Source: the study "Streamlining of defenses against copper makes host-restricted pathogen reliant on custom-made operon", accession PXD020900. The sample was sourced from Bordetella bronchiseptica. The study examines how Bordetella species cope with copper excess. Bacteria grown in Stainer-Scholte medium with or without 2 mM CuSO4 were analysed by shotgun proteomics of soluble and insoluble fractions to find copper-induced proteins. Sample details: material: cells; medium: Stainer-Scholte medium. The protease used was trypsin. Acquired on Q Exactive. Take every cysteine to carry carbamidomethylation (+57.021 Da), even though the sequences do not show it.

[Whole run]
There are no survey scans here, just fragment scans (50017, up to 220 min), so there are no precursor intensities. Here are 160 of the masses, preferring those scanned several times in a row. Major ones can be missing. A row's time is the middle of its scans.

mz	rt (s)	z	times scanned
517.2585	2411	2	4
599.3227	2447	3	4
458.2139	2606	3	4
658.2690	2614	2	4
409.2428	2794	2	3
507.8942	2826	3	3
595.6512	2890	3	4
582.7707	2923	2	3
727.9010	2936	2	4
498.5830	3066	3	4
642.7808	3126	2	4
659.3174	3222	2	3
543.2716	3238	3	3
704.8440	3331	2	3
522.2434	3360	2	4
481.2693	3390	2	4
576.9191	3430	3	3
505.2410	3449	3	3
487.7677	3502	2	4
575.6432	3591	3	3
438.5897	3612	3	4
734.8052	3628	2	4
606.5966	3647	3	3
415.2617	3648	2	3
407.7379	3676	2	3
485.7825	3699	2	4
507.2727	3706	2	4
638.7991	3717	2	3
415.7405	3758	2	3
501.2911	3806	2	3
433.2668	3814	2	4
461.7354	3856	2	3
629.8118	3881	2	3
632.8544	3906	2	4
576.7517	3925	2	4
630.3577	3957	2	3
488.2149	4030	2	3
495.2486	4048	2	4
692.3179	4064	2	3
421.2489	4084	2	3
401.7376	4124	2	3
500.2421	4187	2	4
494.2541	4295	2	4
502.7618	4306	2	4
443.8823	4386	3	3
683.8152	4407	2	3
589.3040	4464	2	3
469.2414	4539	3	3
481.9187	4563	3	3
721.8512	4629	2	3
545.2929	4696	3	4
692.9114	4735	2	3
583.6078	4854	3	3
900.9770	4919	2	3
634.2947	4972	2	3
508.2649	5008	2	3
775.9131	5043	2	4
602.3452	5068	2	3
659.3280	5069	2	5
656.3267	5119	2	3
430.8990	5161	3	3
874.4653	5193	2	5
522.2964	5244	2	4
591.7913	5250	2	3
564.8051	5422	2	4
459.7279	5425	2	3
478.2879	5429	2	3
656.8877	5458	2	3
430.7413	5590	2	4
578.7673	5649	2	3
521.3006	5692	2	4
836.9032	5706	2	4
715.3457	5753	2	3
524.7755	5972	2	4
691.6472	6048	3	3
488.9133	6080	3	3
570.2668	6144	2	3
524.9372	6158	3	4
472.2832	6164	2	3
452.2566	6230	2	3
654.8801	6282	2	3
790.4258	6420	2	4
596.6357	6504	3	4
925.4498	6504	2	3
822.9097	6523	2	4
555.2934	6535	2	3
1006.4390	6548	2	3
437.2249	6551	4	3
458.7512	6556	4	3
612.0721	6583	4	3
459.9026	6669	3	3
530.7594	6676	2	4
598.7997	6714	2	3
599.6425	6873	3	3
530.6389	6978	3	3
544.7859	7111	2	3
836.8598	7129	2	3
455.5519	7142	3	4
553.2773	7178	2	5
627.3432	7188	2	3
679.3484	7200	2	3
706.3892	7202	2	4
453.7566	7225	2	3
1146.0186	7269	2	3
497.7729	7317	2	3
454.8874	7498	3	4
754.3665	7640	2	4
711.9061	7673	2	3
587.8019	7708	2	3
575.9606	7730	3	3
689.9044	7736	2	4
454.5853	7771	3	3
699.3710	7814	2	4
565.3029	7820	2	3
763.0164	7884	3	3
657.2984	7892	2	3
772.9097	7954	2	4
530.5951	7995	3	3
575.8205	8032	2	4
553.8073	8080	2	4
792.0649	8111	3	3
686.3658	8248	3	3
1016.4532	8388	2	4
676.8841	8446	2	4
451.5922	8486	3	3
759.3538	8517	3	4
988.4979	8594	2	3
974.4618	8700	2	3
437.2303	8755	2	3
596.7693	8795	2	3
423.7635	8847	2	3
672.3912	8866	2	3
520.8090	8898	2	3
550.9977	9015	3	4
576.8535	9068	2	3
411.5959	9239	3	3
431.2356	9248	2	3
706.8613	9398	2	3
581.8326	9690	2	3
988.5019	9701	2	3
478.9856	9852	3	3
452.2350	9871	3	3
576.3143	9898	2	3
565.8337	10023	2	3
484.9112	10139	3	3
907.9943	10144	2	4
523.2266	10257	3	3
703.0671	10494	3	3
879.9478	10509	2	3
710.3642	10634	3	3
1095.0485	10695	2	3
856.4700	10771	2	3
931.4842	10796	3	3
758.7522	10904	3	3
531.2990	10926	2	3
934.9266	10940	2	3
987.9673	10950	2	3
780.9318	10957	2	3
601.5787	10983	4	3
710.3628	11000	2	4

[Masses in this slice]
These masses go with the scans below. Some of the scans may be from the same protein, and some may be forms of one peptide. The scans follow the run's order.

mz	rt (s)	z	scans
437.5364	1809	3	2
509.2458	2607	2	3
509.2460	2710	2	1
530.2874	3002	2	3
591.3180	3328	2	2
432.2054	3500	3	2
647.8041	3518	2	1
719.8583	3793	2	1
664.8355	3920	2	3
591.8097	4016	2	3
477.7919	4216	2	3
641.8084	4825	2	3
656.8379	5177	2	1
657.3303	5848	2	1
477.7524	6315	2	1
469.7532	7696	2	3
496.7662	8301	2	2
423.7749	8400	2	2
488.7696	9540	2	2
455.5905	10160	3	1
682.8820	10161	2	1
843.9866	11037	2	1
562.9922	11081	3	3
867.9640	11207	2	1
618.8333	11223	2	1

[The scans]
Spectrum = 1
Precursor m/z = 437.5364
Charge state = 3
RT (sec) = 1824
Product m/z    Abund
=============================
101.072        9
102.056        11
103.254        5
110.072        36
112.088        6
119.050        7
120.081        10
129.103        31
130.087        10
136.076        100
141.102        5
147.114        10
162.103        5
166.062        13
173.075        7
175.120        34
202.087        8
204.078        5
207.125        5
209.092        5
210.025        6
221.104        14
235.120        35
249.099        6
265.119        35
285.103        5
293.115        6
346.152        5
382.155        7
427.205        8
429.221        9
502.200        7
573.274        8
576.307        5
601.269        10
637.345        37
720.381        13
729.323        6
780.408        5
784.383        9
Annotation: 175.120 [y(1)], 427.205 [y(3)], 637.345 [y(5)], 784.383 [y(6)], 293.115 [b(2)], 720.381 [y(6)-CH4SO], 265.119 [a(2)], 207.125 [internal PH-CO], 235.120 [internal PH], 285.103 [internal HM[+15.9949]], 382.155 [internal PHM[+15.9949]], 102.056 [immonium E], 110.072 [immonium H], 112.088 [immonium R-NH3], 136.076 [immonium Y]
Leading candidate: YEPHM[+15.9949]PLHDR (confidence 0.99)

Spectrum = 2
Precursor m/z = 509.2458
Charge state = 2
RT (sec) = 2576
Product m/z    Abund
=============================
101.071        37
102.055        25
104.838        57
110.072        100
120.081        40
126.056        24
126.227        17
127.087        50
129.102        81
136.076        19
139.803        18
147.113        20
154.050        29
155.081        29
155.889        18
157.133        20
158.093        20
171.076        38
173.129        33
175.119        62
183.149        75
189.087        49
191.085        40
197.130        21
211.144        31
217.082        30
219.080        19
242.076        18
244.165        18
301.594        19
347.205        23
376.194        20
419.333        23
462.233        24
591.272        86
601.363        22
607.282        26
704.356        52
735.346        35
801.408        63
Annotation: 175.119 [y(1)], 347.205 [y(3)], 462.233 [y(4)], 591.272 [y(5)], 704.356 [y(6)], 801.408 [y(7)], 217.082 [b(2)], 158.093 [y(1)-NH3], 189.087 [a(2)], 102.055 [immonium E]
Leading candidate: SEPIEDTAR (confidence 0.99)

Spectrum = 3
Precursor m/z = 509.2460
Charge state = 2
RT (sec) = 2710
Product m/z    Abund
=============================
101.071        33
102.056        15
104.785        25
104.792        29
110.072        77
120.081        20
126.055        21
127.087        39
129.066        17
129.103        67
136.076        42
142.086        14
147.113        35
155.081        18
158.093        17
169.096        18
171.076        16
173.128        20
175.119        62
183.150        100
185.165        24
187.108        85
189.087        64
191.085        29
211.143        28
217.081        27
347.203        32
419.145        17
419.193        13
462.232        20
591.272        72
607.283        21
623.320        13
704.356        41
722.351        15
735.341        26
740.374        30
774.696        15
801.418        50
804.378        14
The same precursor as scan 2, but 2 min later. Recurring here: that scan's b(2), y(1), y(3), y(4), y(5), y(6) and y(7).
Annotation: 175.119 [y(1)], 347.203 [y(3)], 462.232 [y(4)], 591.272 [y(5)], 704.356 [y(6)], 801.418 [y(7)], 217.081 [b(2)], 158.093 [y(1)-NH3], 189.087 [a(2)], 102.056 [immonium E]
Leading candidate: SEPIEDTAR (confidence 0.99)

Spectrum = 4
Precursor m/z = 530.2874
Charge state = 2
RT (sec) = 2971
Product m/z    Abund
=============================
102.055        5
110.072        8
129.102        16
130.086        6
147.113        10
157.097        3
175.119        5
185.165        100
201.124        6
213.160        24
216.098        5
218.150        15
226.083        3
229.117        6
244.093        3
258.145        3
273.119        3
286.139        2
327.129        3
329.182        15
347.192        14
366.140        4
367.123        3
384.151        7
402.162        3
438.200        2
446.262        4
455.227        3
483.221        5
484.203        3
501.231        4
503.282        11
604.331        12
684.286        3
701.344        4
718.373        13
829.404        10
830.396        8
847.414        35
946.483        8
Annotation: 147.113 [y(1)], 218.150 [y(2)], 347.192 [y(3)], 446.262 [y(4)], 503.282 [y(5)], 604.331 [y(6)], 718.373 [y(7)], 847.414 [y(8)], 946.483 [y(9)], 213.160 [b(2)], 129.102 [y(1)-H2O], 130.086 [y(1)-NH3], 201.124 [y(2)-NH3], 329.182 [y(3)-H2O], 701.344 [y(7)-NH3], 829.404 [y(8)-H2O], 830.396 [y(8)-NH3], 185.165 [a(2)], 157.097 [internal GV], 216.098 [internal NT], 226.083 [internal EN-H2O], 229.117 [internal VE], 244.093 [internal EN], 258.145 [internal TGV], 273.119 [internal NTG], 286.139 [internal GVE], 402.162 [internal ENTG], 102.055 [immonium E]
Leading candidate: LVENTGVEAK (confidence 0.99)

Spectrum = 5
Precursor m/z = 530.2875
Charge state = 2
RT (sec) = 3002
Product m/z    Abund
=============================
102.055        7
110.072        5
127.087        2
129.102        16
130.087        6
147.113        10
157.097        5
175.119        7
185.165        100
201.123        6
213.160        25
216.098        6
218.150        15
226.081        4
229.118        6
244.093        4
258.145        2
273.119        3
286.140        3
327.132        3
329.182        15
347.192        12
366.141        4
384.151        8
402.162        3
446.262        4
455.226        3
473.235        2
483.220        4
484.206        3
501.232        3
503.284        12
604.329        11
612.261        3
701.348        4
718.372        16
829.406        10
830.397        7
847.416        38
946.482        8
Same precursor as scan 4. Shared peaks include that scan's y(2), y(3), y(4), y(5), y(6), y(7), y(8) and y(9).
Annotation: 147.113 [y(1)], 218.150 [y(2)], 347.192 [y(3)], 446.262 [y(4)], 503.284 [y(5)], 604.329 [y(6)], 718.372 [y(7)], 847.416 [y(8)], 946.482 [y(9)], 213.160 [b(2)], 129.102 [y(1)-H2O], 130.087 [y(1)-NH3], 201.123 [y(2)-NH3], 329.182 [y(3)-H2O], 701.348 [y(7)-NH3], 829.406 [y(8)-H2O], 185.165 [a(2)], 157.097 [internal GV], 216.098 [internal NT], 226.081 [internal EN-H2O], 229.118 [internal VE], 244.093 [internal EN], 258.145 [internal TGV], 273.119 [internal NTG], 286.140 [internal GVE], 402.162 [internal ENTG], 102.055 [immonium E]
Leading candidate: LVENTGVEAK (confidence 0.99)

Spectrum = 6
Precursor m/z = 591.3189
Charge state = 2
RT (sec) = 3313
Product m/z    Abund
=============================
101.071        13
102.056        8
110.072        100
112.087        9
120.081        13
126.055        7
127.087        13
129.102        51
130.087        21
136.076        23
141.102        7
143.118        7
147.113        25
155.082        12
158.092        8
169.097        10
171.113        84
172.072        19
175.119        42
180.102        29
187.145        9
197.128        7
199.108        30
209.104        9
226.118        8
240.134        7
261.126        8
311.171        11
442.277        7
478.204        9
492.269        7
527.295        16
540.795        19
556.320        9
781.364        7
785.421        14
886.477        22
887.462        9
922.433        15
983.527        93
Annotation: 175.119 [y(1)], 442.277 [y(4)], 556.320 [y(5)], 785.421 [y(7)], 886.477 [y(8)], 983.527 [y(9)], 492.269 [y(9) 2+], 540.795 [y(10) 2+], 199.108 [b(2)], 158.092 [y(1)-NH3], 171.113 [a(2)], 127.087 [internal GP-CO], 155.082 [internal GP], 172.072 [internal NG], 101.071 [immonium Q], 112.087 [immonium R-NH3]
Leading candidate: TPPTTQNGPLR (confidence 0.99)

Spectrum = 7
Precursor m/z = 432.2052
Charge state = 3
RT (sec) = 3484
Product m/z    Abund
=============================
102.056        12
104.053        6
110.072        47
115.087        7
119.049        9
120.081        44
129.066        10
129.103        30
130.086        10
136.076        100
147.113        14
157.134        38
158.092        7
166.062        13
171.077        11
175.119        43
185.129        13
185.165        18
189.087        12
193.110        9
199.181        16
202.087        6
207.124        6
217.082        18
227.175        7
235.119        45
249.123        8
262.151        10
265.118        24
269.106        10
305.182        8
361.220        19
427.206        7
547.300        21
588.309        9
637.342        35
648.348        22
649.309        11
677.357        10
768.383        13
Compared with scan 1, this peptide measures about 15.99 Da lighter. Recurring here: that scan's y(1), y(3) and y(5). Shifted by that mass: that scan's y(6) to 768.383.
Annotation: 175.119 [y(1)], 427.206 [y(3)], 637.342 [y(5)], 768.383 [y(6)], 158.092 [y(1)-NH3], 265.118 [a(2)], 102.056 [immonium E], 104.053 [immonium M], 110.072 [immonium H], 136.076 [immonium Y]
Leading candidate: YEPHMPLHDR (confidence 0.90)

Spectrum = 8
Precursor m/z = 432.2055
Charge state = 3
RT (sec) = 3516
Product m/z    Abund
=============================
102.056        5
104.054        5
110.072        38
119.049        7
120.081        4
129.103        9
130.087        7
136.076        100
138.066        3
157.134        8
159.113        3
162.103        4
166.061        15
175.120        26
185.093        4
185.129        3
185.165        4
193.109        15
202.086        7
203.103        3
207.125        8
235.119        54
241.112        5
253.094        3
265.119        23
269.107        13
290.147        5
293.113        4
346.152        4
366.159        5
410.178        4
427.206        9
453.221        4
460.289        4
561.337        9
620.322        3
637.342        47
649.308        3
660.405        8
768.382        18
The same precursor as scan 7. Shared peaks include scan 7's y(1), y(3), y(5) and y(6).
Annotation: 175.120 [y(1)], 290.147 [y(2)], 427.206 [y(3)], 637.342 [y(5)], 768.382 [y(6)], 453.221 [y(7) 2+], 293.113 [b(2)], 410.178 [y(3)-NH3], 620.322 [y(5)-NH3], 265.119 [a(2)], 207.125 [internal PH-CO], 235.119 [internal PH], 241.112 [internal HM-CO], 253.094 [internal HD], 269.107 [internal HM], 366.159 [internal PHM], 102.056 [immonium E], 104.054 [immonium M], 110.072 [immonium H], 136.076 [immonium Y]
Leading candidate: YEPHMPLHDR (confidence 0.99)

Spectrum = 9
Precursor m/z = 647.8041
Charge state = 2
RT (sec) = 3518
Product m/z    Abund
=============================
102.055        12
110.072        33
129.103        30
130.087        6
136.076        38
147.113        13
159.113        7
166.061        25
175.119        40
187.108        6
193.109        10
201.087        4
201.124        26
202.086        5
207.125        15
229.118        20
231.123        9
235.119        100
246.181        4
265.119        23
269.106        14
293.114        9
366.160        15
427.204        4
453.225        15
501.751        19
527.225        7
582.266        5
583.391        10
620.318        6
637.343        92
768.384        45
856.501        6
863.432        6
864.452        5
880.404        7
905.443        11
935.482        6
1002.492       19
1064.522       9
Same neutral mass as scan 7, at another charge. The peaks in common include that scan's y(1), y(3), y(5) and y(6).
Annotation: 175.119 [y(1)], 427.204 [y(3)], 637.343 [y(5)], 768.384 [y(6)], 905.443 [y(7)], 453.225 [y(7) 2+], 1002.492 [y(8)], 501.751 [y(8) 2+], 293.114 [b(2)], 527.225 [b(4)], 620.318 [y(5)-NH3], 265.119 [a(2)], 207.125 [internal PH-CO], 235.119 [internal PH], 269.106 [internal HM], 366.160 [internal PHM], 102.055 [immonium E], 110.072 [immonium H], 136.076 [immonium Y]
Leading candidate: YEPHMPLHDR (confidence 0.99)

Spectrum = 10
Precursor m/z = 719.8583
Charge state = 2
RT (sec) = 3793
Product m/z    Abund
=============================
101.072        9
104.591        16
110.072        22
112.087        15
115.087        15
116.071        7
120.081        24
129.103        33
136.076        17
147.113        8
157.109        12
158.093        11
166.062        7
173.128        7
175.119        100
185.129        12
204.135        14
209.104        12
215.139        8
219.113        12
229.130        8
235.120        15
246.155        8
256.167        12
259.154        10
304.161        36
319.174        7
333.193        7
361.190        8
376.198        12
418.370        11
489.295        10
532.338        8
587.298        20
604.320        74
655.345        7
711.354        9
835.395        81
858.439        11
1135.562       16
Annotation: 175.119 [y(1)], 304.161 [y(2)], 835.395 [y(7)], 489.295 [b(4)], 604.320 [b(5)], 1135.562 [b(10)], 157.109 [y(1)-H2O], 158.093 [y(1)-NH3], 587.298 [b(5)-NH3], 333.193 [internal FGK], 112.087 [immonium R-NH3], 120.081 [immonium F]
Leading candidate: RFGKDPFTGEER (confidence 0.90)

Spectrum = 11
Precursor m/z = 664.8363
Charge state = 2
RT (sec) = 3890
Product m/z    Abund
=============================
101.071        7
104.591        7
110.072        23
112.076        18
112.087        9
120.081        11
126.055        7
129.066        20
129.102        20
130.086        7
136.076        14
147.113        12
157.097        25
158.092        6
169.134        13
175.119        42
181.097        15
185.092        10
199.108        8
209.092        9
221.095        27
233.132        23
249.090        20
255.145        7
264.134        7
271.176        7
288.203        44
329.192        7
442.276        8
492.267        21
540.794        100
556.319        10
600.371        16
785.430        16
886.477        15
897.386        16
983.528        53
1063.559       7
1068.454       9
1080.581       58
Compared with scan 6, the neutral mass is about 147.03 Da heavier. The peaks in common include scan 6's y(1), y(4), y(5), y(7), y(8), y(9), y(9) 2+ and y(10) 2+.
Annotation: 175.119 [y(1)], 288.203 [y(2)], 442.276 [y(4)], 556.319 [y(5)], 785.430 [y(7)], 886.477 [y(8)], 983.528 [y(9)], 492.267 [y(9) 2+], 1080.581 [y(10)], 540.794 [y(10) 2+], 249.090 [b(2)], 158.092 [y(1)-NH3], 271.176 [y(2)-NH3], 1063.559 [y(10)-NH3], 185.092 [b(2)-CH4SO], 221.095 [a(2)], 181.097 [internal TP-H2O], 199.108 [internal TP], 101.071 [immonium Q], 112.087 [immonium R-NH3]
Leading candidate: M[+15.9949]TPPTTQNGPLR (confidence 0.99)

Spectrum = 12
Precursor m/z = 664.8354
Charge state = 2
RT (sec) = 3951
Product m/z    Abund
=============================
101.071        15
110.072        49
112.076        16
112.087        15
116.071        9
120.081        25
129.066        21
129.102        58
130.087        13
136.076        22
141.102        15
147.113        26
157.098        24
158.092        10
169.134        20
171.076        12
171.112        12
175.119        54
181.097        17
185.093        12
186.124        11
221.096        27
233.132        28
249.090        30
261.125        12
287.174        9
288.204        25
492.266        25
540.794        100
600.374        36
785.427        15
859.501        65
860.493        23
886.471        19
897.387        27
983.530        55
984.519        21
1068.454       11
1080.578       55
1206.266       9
Same precursor as scan 11. Shared peaks include that scan's y(1), y(2), y(7), y(8), y(9), y(9) 2+, y(10) and y(10) 2+.
Annotation: 175.119 [y(1)], 288.204 [y(2)], 785.427 [y(7)], 886.471 [y(8)], 983.530 [y(9)], 492.266 [y(9) 2+], 1080.578 [y(10)], 540.794 [y(10) 2+], 249.090 [b(2)], 158.092 [y(1)-NH3], 185.093 [b(2)-CH4SO], 221.096 [a(2)], 101.071 [immonium Q], 112.087 [immonium R-NH3]
Leading candidate: M[+15.9949]TPPTTQNGPLR (confidence 0.99)

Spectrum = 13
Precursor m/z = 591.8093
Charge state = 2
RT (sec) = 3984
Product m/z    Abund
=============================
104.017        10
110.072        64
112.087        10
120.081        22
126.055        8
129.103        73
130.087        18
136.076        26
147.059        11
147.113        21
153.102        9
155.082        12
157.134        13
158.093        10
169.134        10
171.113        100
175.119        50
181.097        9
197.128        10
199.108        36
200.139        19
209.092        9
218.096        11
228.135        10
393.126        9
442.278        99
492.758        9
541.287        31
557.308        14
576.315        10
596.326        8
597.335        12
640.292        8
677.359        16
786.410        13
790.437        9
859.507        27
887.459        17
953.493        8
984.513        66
Relative to scan 6, the neutral mass is about 0.98 Da heavier. Recurring here: that scan's b(2), y(1) and y(4). Moved by the same mass, divided by the ion's charge: that scan's y(5) to 557.308, y(7) to 786.410, y(8) to 887.459, y(9) to 984.513, y(9) 2+ to 492.758.
Annotation: 175.119 [y(1)], 442.278 [y(4)], 557.308 [y(5)], 786.410 [y(7)], 887.459 [y(8)], 984.513 [y(9)], 492.758 [y(9) 2+], 541.287 [y(10) 2+], 199.108 [b(2)], 158.093 [y(1)-NH3], 181.097 [b(2)-H2O], 171.113 [a(2)], 155.082 [internal GP], 640.292 [internal PPTTQN[+0.9840]], 112.087 [immonium R-NH3]
Leading candidate: TPPTTQN[+0.9840]GPLR (confidence 0.99)

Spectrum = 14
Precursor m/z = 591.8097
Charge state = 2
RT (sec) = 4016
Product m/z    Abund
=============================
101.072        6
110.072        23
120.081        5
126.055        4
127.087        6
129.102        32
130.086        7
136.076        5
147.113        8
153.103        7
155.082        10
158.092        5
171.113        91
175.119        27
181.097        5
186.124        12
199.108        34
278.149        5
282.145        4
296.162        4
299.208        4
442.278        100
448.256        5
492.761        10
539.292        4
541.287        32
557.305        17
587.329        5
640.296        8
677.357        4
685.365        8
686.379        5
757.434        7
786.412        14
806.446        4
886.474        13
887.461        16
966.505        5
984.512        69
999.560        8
The same precursor as scan 13. Recurring here: scan 13's y(1), y(4), y(5), y(7), y(8), y(9), y(9) 2+ and y(10) 2+.
Annotation: 175.119 [y(1)], 442.278 [y(4)], 557.305 [y(5)], 685.365 [y(6)], 786.412 [y(7)], 887.461 [y(8)], 984.512 [y(9)], 492.761 [y(9) 2+], 541.287 [y(10) 2+], 199.108 [b(2)], 296.162 [b(3)], 158.092 [y(1)-NH3], 966.505 [y(9)-H2O], 181.097 [b(2)-H2O], 278.149 [b(3)-H2O], 171.113 [a(2)], 127.087 [internal GP-CO], 155.082 [internal GP], 640.296 [internal PPTTQN[+0.9840]], 101.072 [immonium Q]
Leading candidate: TPPTTQN[+0.9840]GPLR (confidence 0.99)

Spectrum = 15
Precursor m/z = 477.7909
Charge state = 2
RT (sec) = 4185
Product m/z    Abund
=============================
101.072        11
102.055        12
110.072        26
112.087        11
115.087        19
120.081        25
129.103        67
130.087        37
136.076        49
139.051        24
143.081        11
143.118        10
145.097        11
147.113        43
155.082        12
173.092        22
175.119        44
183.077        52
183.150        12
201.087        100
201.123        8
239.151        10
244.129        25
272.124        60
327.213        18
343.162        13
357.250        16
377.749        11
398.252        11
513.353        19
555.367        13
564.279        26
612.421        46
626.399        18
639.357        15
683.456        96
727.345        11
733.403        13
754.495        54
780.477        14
Annotation: 147.113 [y(1)], 357.250 [y(3)], 513.353 [y(4)], 612.421 [y(5)], 683.456 [y(6)], 754.495 [y(7)], 377.749 [y(7) 2+], 201.087 [b(2)], 272.124 [b(3)], 343.162 [b(4)], 129.103 [y(1)-H2O], 130.087 [y(1)-NH3], 183.077 [b(2)-H2O], 102.055 [a(1)], 173.092 [a(2)], 244.129 [a(3)], 115.087 [internal AA-CO], 143.081 [internal AA], 327.213 [internal AVR], 398.252 [internal AAVR], 112.087 [immonium R-NH3]
Leading candidate: [+27.9949]-TAAAVRPIK (confidence 0.90)

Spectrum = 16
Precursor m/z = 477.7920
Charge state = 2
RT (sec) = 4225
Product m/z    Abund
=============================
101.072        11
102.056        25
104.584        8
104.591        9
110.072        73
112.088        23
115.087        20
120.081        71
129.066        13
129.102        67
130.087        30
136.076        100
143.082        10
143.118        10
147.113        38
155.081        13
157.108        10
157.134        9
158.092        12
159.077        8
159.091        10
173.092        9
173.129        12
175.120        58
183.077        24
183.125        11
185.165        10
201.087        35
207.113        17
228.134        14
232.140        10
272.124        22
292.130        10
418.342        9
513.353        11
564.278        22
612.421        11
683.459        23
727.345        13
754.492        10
Same precursor as scan 15. Recurring here: scan 15's b(2), b(3), y(1), y(4), y(5), y(6) and y(7).
Annotation: 147.113 [y(1)], 513.353 [y(4)], 612.421 [y(5)], 683.459 [y(6)], 754.492 [y(7)], 201.087 [b(2)], 272.124 [b(3)], 129.102 [y(1)-H2O], 130.087 [y(1)-NH3], 183.077 [b(2)-H2O], 102.056 [a(1)], 173.092 [a(2)], 112.088 [immonium R-NH3]
Leading candidate: [+27.9949]-TAAAVRPIK (confidence 0.85); else other (confidence 0.15)

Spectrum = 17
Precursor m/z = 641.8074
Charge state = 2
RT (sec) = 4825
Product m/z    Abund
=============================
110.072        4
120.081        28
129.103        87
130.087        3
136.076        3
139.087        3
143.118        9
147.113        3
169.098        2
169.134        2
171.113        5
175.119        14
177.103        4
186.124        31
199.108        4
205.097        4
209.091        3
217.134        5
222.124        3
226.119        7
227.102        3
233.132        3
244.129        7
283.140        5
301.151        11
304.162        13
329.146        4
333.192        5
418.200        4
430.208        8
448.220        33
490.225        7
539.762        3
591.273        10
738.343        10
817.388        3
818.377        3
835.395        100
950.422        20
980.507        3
Relative to scan 10, this peptide measures about 156.10 Da lighter. Recurring here: scan 10's y(1), y(2) and y(7). Moved by the same mass: scan 10's b(4) to 333.192 (b(3) here), b(5) to 448.220 (b(4) here).
Annotation: 175.119 [y(1)], 304.162 [y(2)], 490.225 [y(4)], 591.273 [y(5)], 738.343 [y(6)], 835.395 [y(7)], 418.200 [y(7) 2+], 950.422 [y(8)], 539.762 [y(9) 2+], 205.097 [b(2)], 333.192 [b(3)], 448.220 [b(4)], 817.388 [y(7)-H2O], 430.208 [b(4)-H2O], 177.103 [a(2)], 186.124 [internal GK], 244.129 [internal KD], 301.151 [internal GKD], 120.081 [immonium F]
Leading candidate: FGKDPFTGEER (confidence 0.99)

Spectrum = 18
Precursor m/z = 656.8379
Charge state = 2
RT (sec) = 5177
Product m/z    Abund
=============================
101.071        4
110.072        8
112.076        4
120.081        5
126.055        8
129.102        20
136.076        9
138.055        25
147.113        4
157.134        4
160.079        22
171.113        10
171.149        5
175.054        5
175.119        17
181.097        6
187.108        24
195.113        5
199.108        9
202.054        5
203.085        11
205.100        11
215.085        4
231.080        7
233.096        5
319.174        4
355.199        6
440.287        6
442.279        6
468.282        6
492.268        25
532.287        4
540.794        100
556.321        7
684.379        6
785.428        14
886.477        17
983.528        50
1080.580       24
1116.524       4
Compared with scan 12, this peptide measures about 16.00 Da lighter. Recurring here: scan 12's y(1), y(7), y(8), y(9), y(9) 2+, y(10) and y(10) 2+. Moved by the same mass: scan 12's b(2) to 233.096.
Annotation: 175.119 [y(1)], 442.279 [y(4)], 556.321 [y(5)], 684.379 [y(6)], 785.428 [y(7)], 886.477 [y(8)], 983.528 [y(9)], 492.268 [y(9) 2+], 1080.580 [y(10)], 540.794 [y(10) 2+], 233.096 [b(2)], 215.085 [b(2)-H2O], 205.100 [a(2)], 171.113 [internal TP-CO], 181.097 [internal TP-H2O], 195.113 [internal PP], 199.108 [internal TP], 101.071 [immonium Q]
Leading candidate: MTPPTTQNGPLR (confidence 0.99)

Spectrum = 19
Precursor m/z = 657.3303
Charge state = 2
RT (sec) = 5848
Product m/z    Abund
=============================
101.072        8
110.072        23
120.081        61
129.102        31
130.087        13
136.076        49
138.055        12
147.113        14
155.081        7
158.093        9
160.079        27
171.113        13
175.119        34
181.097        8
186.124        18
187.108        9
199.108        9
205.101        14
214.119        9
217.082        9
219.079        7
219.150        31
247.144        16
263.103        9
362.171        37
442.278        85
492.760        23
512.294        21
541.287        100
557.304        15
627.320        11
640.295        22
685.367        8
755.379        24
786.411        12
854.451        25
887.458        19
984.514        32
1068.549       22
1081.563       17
Relative to scan 18, the neutral mass is about 0.98 Da heavier. The peaks in common include that scan's y(1) and y(4). Moved by the same mass: that scan's y(5) to 557.304, y(6) to 685.367, y(7) to 786.411, y(8) to 887.458, y(9) to 984.514.
Annotation: 175.119 [y(1)], 442.278 [y(4)], 557.304 [y(5)], 685.367 [y(6)], 786.411 [y(7)], 887.458 [y(8)], 984.514 [y(9)], 492.760 [y(9) 2+], 1081.563 [y(10)], 541.287 [y(10) 2+], 158.093 [y(1)-NH3], 205.101 [a(2)], 155.081 [internal GP], 171.113 [internal TP-CO], 181.097 [internal TP-H2O], 199.108 [internal TP], 640.295 [internal PPTTQN[+0.9840]], 101.072 [immonium Q]
Leading candidate: MTPPTTQN[+0.9840]GPLR (confidence 0.99)

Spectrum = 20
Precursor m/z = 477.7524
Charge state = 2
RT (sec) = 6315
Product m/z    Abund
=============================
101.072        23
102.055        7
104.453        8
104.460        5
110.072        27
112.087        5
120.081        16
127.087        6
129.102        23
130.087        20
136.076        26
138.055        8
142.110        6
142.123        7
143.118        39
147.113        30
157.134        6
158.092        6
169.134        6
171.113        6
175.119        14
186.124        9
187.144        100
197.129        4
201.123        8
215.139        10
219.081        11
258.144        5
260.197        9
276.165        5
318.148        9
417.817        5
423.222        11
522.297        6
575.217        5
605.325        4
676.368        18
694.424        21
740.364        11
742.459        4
Annotation: 147.113 [y(1)], 423.222 [y(3)], 522.297 [y(4)], 740.364 [y(6)], 215.139 [b(2)], 129.102 [y(1)-H2O], 130.087 [y(1)-NH3], 258.144 [y(2)-H2O], 676.368 [y(6)-CH4SO], 197.129 [b(2)-H2O], 187.144 [a(2)], 318.148 [internal AM[+15.9949]V], 102.055 [immonium E], 120.081 [immonium F]
Leading candidate: TLAM[+15.9949]VFEK (confidence 0.99)

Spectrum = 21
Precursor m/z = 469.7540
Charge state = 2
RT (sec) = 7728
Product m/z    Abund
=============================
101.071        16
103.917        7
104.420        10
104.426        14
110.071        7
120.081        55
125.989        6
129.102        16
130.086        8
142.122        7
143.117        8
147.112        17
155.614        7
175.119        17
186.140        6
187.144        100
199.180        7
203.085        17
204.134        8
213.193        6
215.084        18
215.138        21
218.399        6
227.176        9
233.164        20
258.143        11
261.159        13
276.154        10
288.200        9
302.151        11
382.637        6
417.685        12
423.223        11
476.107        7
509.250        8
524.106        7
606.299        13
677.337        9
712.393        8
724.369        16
Compared with scan 20, this peptide measures about 16.00 Da lighter. The peaks in common include scan 20's b(2), y(1) and y(3). Moved by the same mass: scan 20's y(6) to 724.369.
Annotation: 147.112 [y(1)], 276.154 [y(2)], 423.223 [y(3)], 724.369 [y(6)], 215.138 [b(2)], 129.102 [y(1)-H2O], 130.086 [y(1)-NH3], 258.143 [y(2)-H2O], 187.144 [a(2)], 203.085 [internal AM], 302.151 [internal AMV], 120.081 [immonium F]
Leading candidate: TLAMVFEK (confidence 0.99)

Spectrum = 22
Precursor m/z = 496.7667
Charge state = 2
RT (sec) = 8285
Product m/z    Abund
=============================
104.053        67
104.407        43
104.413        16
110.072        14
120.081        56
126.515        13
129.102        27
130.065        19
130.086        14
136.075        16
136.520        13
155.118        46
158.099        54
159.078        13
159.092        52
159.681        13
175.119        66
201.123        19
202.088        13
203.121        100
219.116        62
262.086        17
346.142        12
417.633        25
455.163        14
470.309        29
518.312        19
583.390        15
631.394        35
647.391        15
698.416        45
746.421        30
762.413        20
Annotation: 175.119 [y(1)], 647.391 [y(5)], 762.413 [y(6)], 346.142 [b(3)], 470.309 [y(4)-CH4SO], 583.390 [y(5)-CH4SO], 698.416 [y(6)-CH4SO], 203.121 [a(2)], 104.053 [immonium M]
Leading candidate: MVDIVM[+15.9949]IR (confidence 0.50); else M[+15.9949]VDIVMIR (confidence 0.40)

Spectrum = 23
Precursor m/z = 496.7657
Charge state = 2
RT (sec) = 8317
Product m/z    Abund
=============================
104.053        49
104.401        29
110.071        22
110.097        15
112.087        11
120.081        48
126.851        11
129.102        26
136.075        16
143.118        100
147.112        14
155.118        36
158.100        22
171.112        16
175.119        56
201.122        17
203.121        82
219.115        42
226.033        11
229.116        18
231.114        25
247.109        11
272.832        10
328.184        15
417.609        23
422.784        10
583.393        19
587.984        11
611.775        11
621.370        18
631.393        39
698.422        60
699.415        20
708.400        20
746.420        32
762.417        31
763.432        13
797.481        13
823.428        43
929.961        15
Annotation: 175.119 [y(1)], 631.393 [y(5)], 746.420 [y(6)], 247.109 [b(2)], 219.115 [a(2)], 328.184 [internal VDI], 104.053 [immonium M], 112.087 [immonium R-NH3]
Leading candidate: M[+15.9949]VDIVMIR (confidence 0.85); else MVDIVM[+15.9949]IR (confidence 0.05)

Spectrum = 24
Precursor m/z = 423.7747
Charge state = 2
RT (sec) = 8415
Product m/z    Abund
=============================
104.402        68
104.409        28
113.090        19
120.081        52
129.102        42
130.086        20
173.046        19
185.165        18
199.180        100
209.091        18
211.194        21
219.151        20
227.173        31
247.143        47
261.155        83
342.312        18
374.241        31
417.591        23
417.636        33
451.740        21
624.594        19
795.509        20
Annotation: nothing assigned
Leading candidate: none found

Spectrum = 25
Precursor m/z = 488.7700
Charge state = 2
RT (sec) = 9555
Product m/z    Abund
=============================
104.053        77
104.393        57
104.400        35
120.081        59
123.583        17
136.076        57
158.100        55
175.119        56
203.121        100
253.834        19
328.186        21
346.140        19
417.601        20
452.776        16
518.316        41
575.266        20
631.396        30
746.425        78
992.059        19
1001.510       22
Compared with scan 23, the neutral mass is about 15.99 Da lighter. The peaks in common include that scan's y(1), y(5) and y(6).
Annotation: 175.119 [y(1)], 518.316 [y(4)], 631.396 [y(5)], 746.425 [y(6)], 346.140 [b(3)], 203.121 [a(2)], 328.186 [internal VDI], 104.053 [immonium M]
Leading candidate: MVDIVMIR (confidence 0.99)

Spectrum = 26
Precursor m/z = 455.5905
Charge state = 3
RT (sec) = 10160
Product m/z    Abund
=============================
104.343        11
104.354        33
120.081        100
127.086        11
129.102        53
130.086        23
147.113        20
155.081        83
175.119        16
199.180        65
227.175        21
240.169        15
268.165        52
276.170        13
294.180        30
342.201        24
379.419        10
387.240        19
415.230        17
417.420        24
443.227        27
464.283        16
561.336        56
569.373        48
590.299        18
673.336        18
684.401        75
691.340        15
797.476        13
Annotation: 147.113 [y(1)], 294.180 [y(2)], 464.283 [y(4)], 561.336 [y(5)], 443.227 [b(5)], 590.299 [b(6)], 691.340 [b(7)], 129.102 [y(1)-H2O], 130.086 [y(1)-NH3], 276.170 [y(2)-H2O], 120.081 [b(3)-H2O 2+], 673.336 [b(7)-H2O], 415.230 [a(5)], 268.165 [internal LPG]
Leading candidate: KGAGEFTLPGLFK (confidence 0.99)

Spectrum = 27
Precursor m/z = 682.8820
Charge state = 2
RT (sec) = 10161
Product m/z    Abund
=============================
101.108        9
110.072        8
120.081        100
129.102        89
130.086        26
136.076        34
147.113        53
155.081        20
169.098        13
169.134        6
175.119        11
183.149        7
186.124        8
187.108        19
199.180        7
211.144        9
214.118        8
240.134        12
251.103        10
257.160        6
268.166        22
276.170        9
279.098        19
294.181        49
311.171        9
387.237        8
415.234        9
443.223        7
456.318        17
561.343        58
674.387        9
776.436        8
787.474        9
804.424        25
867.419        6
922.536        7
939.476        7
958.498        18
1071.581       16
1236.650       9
The same neutral mass as scan 26, at another charge and at about the same time. The peaks in common include that scan's b(5), y(1), y(2) and y(5).
Annotation: 147.113 [y(1)], 294.181 [y(2)], 561.343 [y(5)], 922.536 [y(8)], 1236.650 [y(12)], 186.124 [b(2)], 257.160 [b(3)], 443.223 [b(5)], 804.424 [b(8)], 958.498 [b(10)], 1071.581 [b(11)], 129.102 [y(1)-H2O], 130.086 [y(1)-NH3], 276.170 [y(2)-H2O], 169.098 [b(2)-NH3], 240.134 [b(3)-NH3], 101.108 [a(1)], 155.081 [internal PG], 183.149 [internal LP-CO], 211.144 [internal LP], 268.166 [internal LPG], 415.234 [internal PGLF], 120.081 [immonium F]
Leading candidate: KGAGEFTLPGLFK (confidence 0.99)

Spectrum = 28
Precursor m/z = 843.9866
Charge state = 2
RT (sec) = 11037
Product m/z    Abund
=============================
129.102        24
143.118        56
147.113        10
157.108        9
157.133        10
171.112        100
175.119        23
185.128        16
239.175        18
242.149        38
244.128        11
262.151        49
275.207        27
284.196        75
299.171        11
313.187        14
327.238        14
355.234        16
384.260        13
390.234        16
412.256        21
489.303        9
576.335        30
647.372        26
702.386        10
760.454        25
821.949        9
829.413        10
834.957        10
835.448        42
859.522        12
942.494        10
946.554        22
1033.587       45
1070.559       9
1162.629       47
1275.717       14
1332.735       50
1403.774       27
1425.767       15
Annotation: 147.113 [y(1)], 275.207 [y(2)], 390.234 [y(3)], 489.303 [y(4)], 576.335 [y(5)], 647.372 [y(6)], 760.454 [y(7)], 859.522 [y(8)], 946.554 [y(9)], 1033.587 [y(10)], 1162.629 [y(11)], 1275.717 [y(12)], 1332.735 [y(13)], 1403.774 [y(14)], 702.386 [y(14) 2+], 171.112 [b(2)], 284.196 [b(3)], 355.234 [b(4)], 412.256 [b(5)], 129.102 [y(1)-H2O], 143.118 [a(2)], 327.238 [a(4)], 384.260 [a(5)], 157.133 [internal LA-CO], 185.128 [internal LA], 242.149 [internal LAG], 244.128 [internal DK]
Leading candidate: AVLAGLESSVLASVDKK (confidence 0.99)
Likely also present: RGNTGETLIQLLESR (2+), giving 175.119 [y(1)], 262.151 [y(2)], 829.413 [b(8)], 942.494 [b(9)], 1070.559 [b(10)], 1425.767 [b(13)]

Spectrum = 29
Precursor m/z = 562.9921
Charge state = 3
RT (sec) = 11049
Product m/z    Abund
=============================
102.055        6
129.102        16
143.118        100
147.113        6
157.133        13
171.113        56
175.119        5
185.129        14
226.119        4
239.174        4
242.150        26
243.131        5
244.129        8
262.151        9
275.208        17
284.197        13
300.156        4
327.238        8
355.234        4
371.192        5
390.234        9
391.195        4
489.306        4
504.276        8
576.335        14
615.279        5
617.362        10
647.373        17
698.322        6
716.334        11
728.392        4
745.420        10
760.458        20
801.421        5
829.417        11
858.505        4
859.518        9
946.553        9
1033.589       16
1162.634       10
Same neutral mass as scan 28, in a different charge state and at about the same time. Recurring here: scan 28's y(4), y(5), y(6), y(7), y(8), y(9), y(10) and y(11).
Annotation: 147.113 [y(1)], 275.208 [y(2)], 390.234 [y(3)], 489.306 [y(4)], 576.335 [y(5)], 647.373 [y(6)], 760.458 [y(7)], 859.518 [y(8)], 946.553 [y(9)], 1033.589 [y(10)], 1162.634 [y(11)], 171.113 [b(2)], 284.197 [b(3)], 355.234 [b(4)], 129.102 [y(1)-H2O], 143.118 [a(2)], 327.238 [a(4)], 157.133 [internal LA-CO], 185.129 [internal LA], 242.150 [internal LAG], 244.129 [internal DK], 300.156 [internal GLE], 371.192 [internal AGLE], 102.055 [immonium E]
Leading candidate: AVLAGLESSVLASVDKK (confidence 0.99)

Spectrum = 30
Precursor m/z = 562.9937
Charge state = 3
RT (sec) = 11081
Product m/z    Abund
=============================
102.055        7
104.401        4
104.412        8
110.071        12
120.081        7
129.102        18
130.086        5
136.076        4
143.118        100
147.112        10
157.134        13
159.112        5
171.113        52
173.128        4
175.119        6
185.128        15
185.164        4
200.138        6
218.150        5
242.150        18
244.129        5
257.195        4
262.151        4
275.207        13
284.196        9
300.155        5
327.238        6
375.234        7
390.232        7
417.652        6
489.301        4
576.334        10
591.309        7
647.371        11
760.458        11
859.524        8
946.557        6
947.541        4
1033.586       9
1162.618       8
Same neutral mass as scan 28, in a different charge state. The peaks in common include that scan's y(3), y(4), y(5), y(6), y(7), y(8), y(9) and y(10).
Annotation: 147.112 [y(1)], 275.207 [y(2)], 390.232 [y(3)], 489.301 [y(4)], 576.334 [y(5)], 647.371 [y(6)], 760.458 [y(7)], 859.524 [y(8)], 946.557 [y(9)], 1033.586 [y(10)], 171.113 [b(2)], 284.196 [b(3)], 129.102 [y(1)-H2O], 130.086 [y(1)-NH3], 257.195 [y(2)-H2O], 143.118 [a(2)], 157.134 [internal LA-CO], 185.128 [internal LA], 242.150 [internal LAG], 244.129 [internal DK], 300.155 [internal GLE], 102.055 [immonium E]
Leading candidate: AVLAGLESSVLASVDKK (confidence 0.99)

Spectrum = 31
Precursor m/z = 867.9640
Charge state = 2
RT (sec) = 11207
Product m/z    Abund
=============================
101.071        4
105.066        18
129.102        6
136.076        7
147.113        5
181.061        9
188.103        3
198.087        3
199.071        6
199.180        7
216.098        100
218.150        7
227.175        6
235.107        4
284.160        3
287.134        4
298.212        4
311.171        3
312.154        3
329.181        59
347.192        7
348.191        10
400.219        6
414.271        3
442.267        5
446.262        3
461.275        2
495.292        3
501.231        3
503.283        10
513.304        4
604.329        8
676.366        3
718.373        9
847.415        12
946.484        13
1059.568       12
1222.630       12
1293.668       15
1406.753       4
Compared with scan 5, the neutral mass is about 675.35 Da heavier. Shared peaks include scan 5's y(2), y(3), y(4), y(5), y(6), y(7), y(8) and y(9).
Annotation: 147.113 [y(1)], 218.150 [y(2)], 347.192 [y(3)], 446.262 [y(4)], 503.283 [y(5)], 604.329 [y(6)], 718.373 [y(7)], 847.415 [y(8)], 946.484 [y(9)], 1059.568 [y(10)], 1222.630 [y(11)], 1293.668 [y(12)], 1406.753 [y(13)], 216.098 [b(2)], 329.181 [b(3)], 442.267 [b(4)], 513.304 [b(5)], 676.366 [b(6)], 129.102 [y(1)-H2O], 198.087 [b(2)-H2O], 199.071 [b(2)-NH3], 311.171 [b(3)-H2O], 312.154 [b(3)-NH3], 495.292 [b(5)-H2O], 188.103 [a(2)], 414.271 [a(4)], 199.180 [internal LI-CO], 227.175 [internal LI], 235.107 [internal AY], 298.212 [internal LIA], 348.191 [internal IAY], 461.275 [internal LIAY], 101.071 [immonium Q], 136.076 [immonium Y]
Leading candidate: SQLIAYLVENTGVEAK (confidence 0.99)

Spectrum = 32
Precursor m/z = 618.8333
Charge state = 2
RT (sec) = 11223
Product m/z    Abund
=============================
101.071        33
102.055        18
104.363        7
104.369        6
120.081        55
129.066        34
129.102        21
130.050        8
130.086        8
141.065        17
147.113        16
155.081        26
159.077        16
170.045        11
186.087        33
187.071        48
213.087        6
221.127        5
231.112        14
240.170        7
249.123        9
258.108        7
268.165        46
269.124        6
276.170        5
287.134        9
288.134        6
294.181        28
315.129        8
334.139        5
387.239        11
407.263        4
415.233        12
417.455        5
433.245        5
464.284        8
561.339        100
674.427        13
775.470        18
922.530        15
Relative to scan 27, this peptide measures about 128.10 Da lighter. Recurring here: that scan's y(1), y(2), y(5) and y(8). Moved by the same mass: that scan's b(3) to 129.066 (b(2) here), b(5) to 315.129 (b(4) here).
Annotation: 147.113 [y(1)], 294.181 [y(2)], 407.263 [y(3)], 464.284 [y(4)], 561.339 [y(5)], 674.427 [y(6)], 775.470 [y(7)], 922.530 [y(8)], 129.066 [b(2)], 186.087 [b(3)], 315.129 [b(4)], 129.102 [y(1)-H2O], 130.086 [y(1)-NH3], 276.170 [y(2)-H2O], 101.071 [a(2)], 287.134 [a(4)], 155.081 [internal PG], 159.077 [internal GE-CO], 187.071 [internal GE], 221.127 [internal FT-CO], 231.112 [internal FT-H2O], 249.123 [internal FT], 258.108 [internal AGE], 268.165 [internal LPG], 334.139 [internal GEF], 415.233 [internal PGLF], 102.055 [immonium E], 120.081 [immonium F]
Leading candidate: GAGEFTLPGLFK (confidence 0.99)

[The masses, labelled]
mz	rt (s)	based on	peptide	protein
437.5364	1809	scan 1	YEPHM[+15.9949]PLHDR	argF
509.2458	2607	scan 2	SEPIEDTAR	argF
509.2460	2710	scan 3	SEPIEDTAR	argF
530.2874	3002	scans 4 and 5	LVENTGVEAK	hup
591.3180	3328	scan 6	TPPTTQNGPLR	argF
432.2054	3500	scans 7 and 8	YEPHMPLHDR	argF
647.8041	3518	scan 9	YEPHMPLHDR	argF
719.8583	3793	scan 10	RFGKDPFTGEER	hup
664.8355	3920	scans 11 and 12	M[+15.9949]TPPTTQNGPLR	argF
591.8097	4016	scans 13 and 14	TPPTTQN[+0.9840]GPLR	argF
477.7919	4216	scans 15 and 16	[+27.9949]-TAAAVRPIK	hup
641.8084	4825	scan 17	FGKDPFTGEER	hup
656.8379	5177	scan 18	MTPPTTQNGPLR	argF
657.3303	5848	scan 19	MTPPTTQN[+0.9840]GPLR	argF
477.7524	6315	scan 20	TLAM[+15.9949]VFEK	argF
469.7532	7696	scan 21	TLAMVFEK	argF
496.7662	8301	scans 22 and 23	M[+15.9949]VDIVMIR (site uncertain)	argF
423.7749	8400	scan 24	unknown	-
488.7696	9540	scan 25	MVDIVMIR	argF
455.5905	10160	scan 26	KGAGEFTLPGLFK	hup
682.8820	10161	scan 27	KGAGEFTLPGLFK	hup
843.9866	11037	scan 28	AVLAGLESSVLASVDKK	hup
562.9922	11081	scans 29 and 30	AVLAGLESSVLASVDKK	hup
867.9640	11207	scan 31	SQLIAYLVENTGVEAK	hup
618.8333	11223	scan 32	GAGEFTLPGLFK	hup

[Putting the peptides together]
- Scans 1, 2, 3, 6, 7, 8, 9, 11, 12, 13, 14, 18, 19, 20, 21, 22, 23 and 25: 6 peptides of Ornithine carbamoyltransferase (argF, Q7WKW6). These scans cover residues 1-12, 42-59, 92-100 and 105-112 of its 313 residues.
- Scans 4, 5, 10, 15, 16, 17, 26, 27, 28, 29, 30, 31 and 32: 8 peptides of DNA-binding protein HU (hup, A0ABR4R8P5). These scans cover residues 41-49, 55-70, 74-102 and 114-125 of its 149 residues.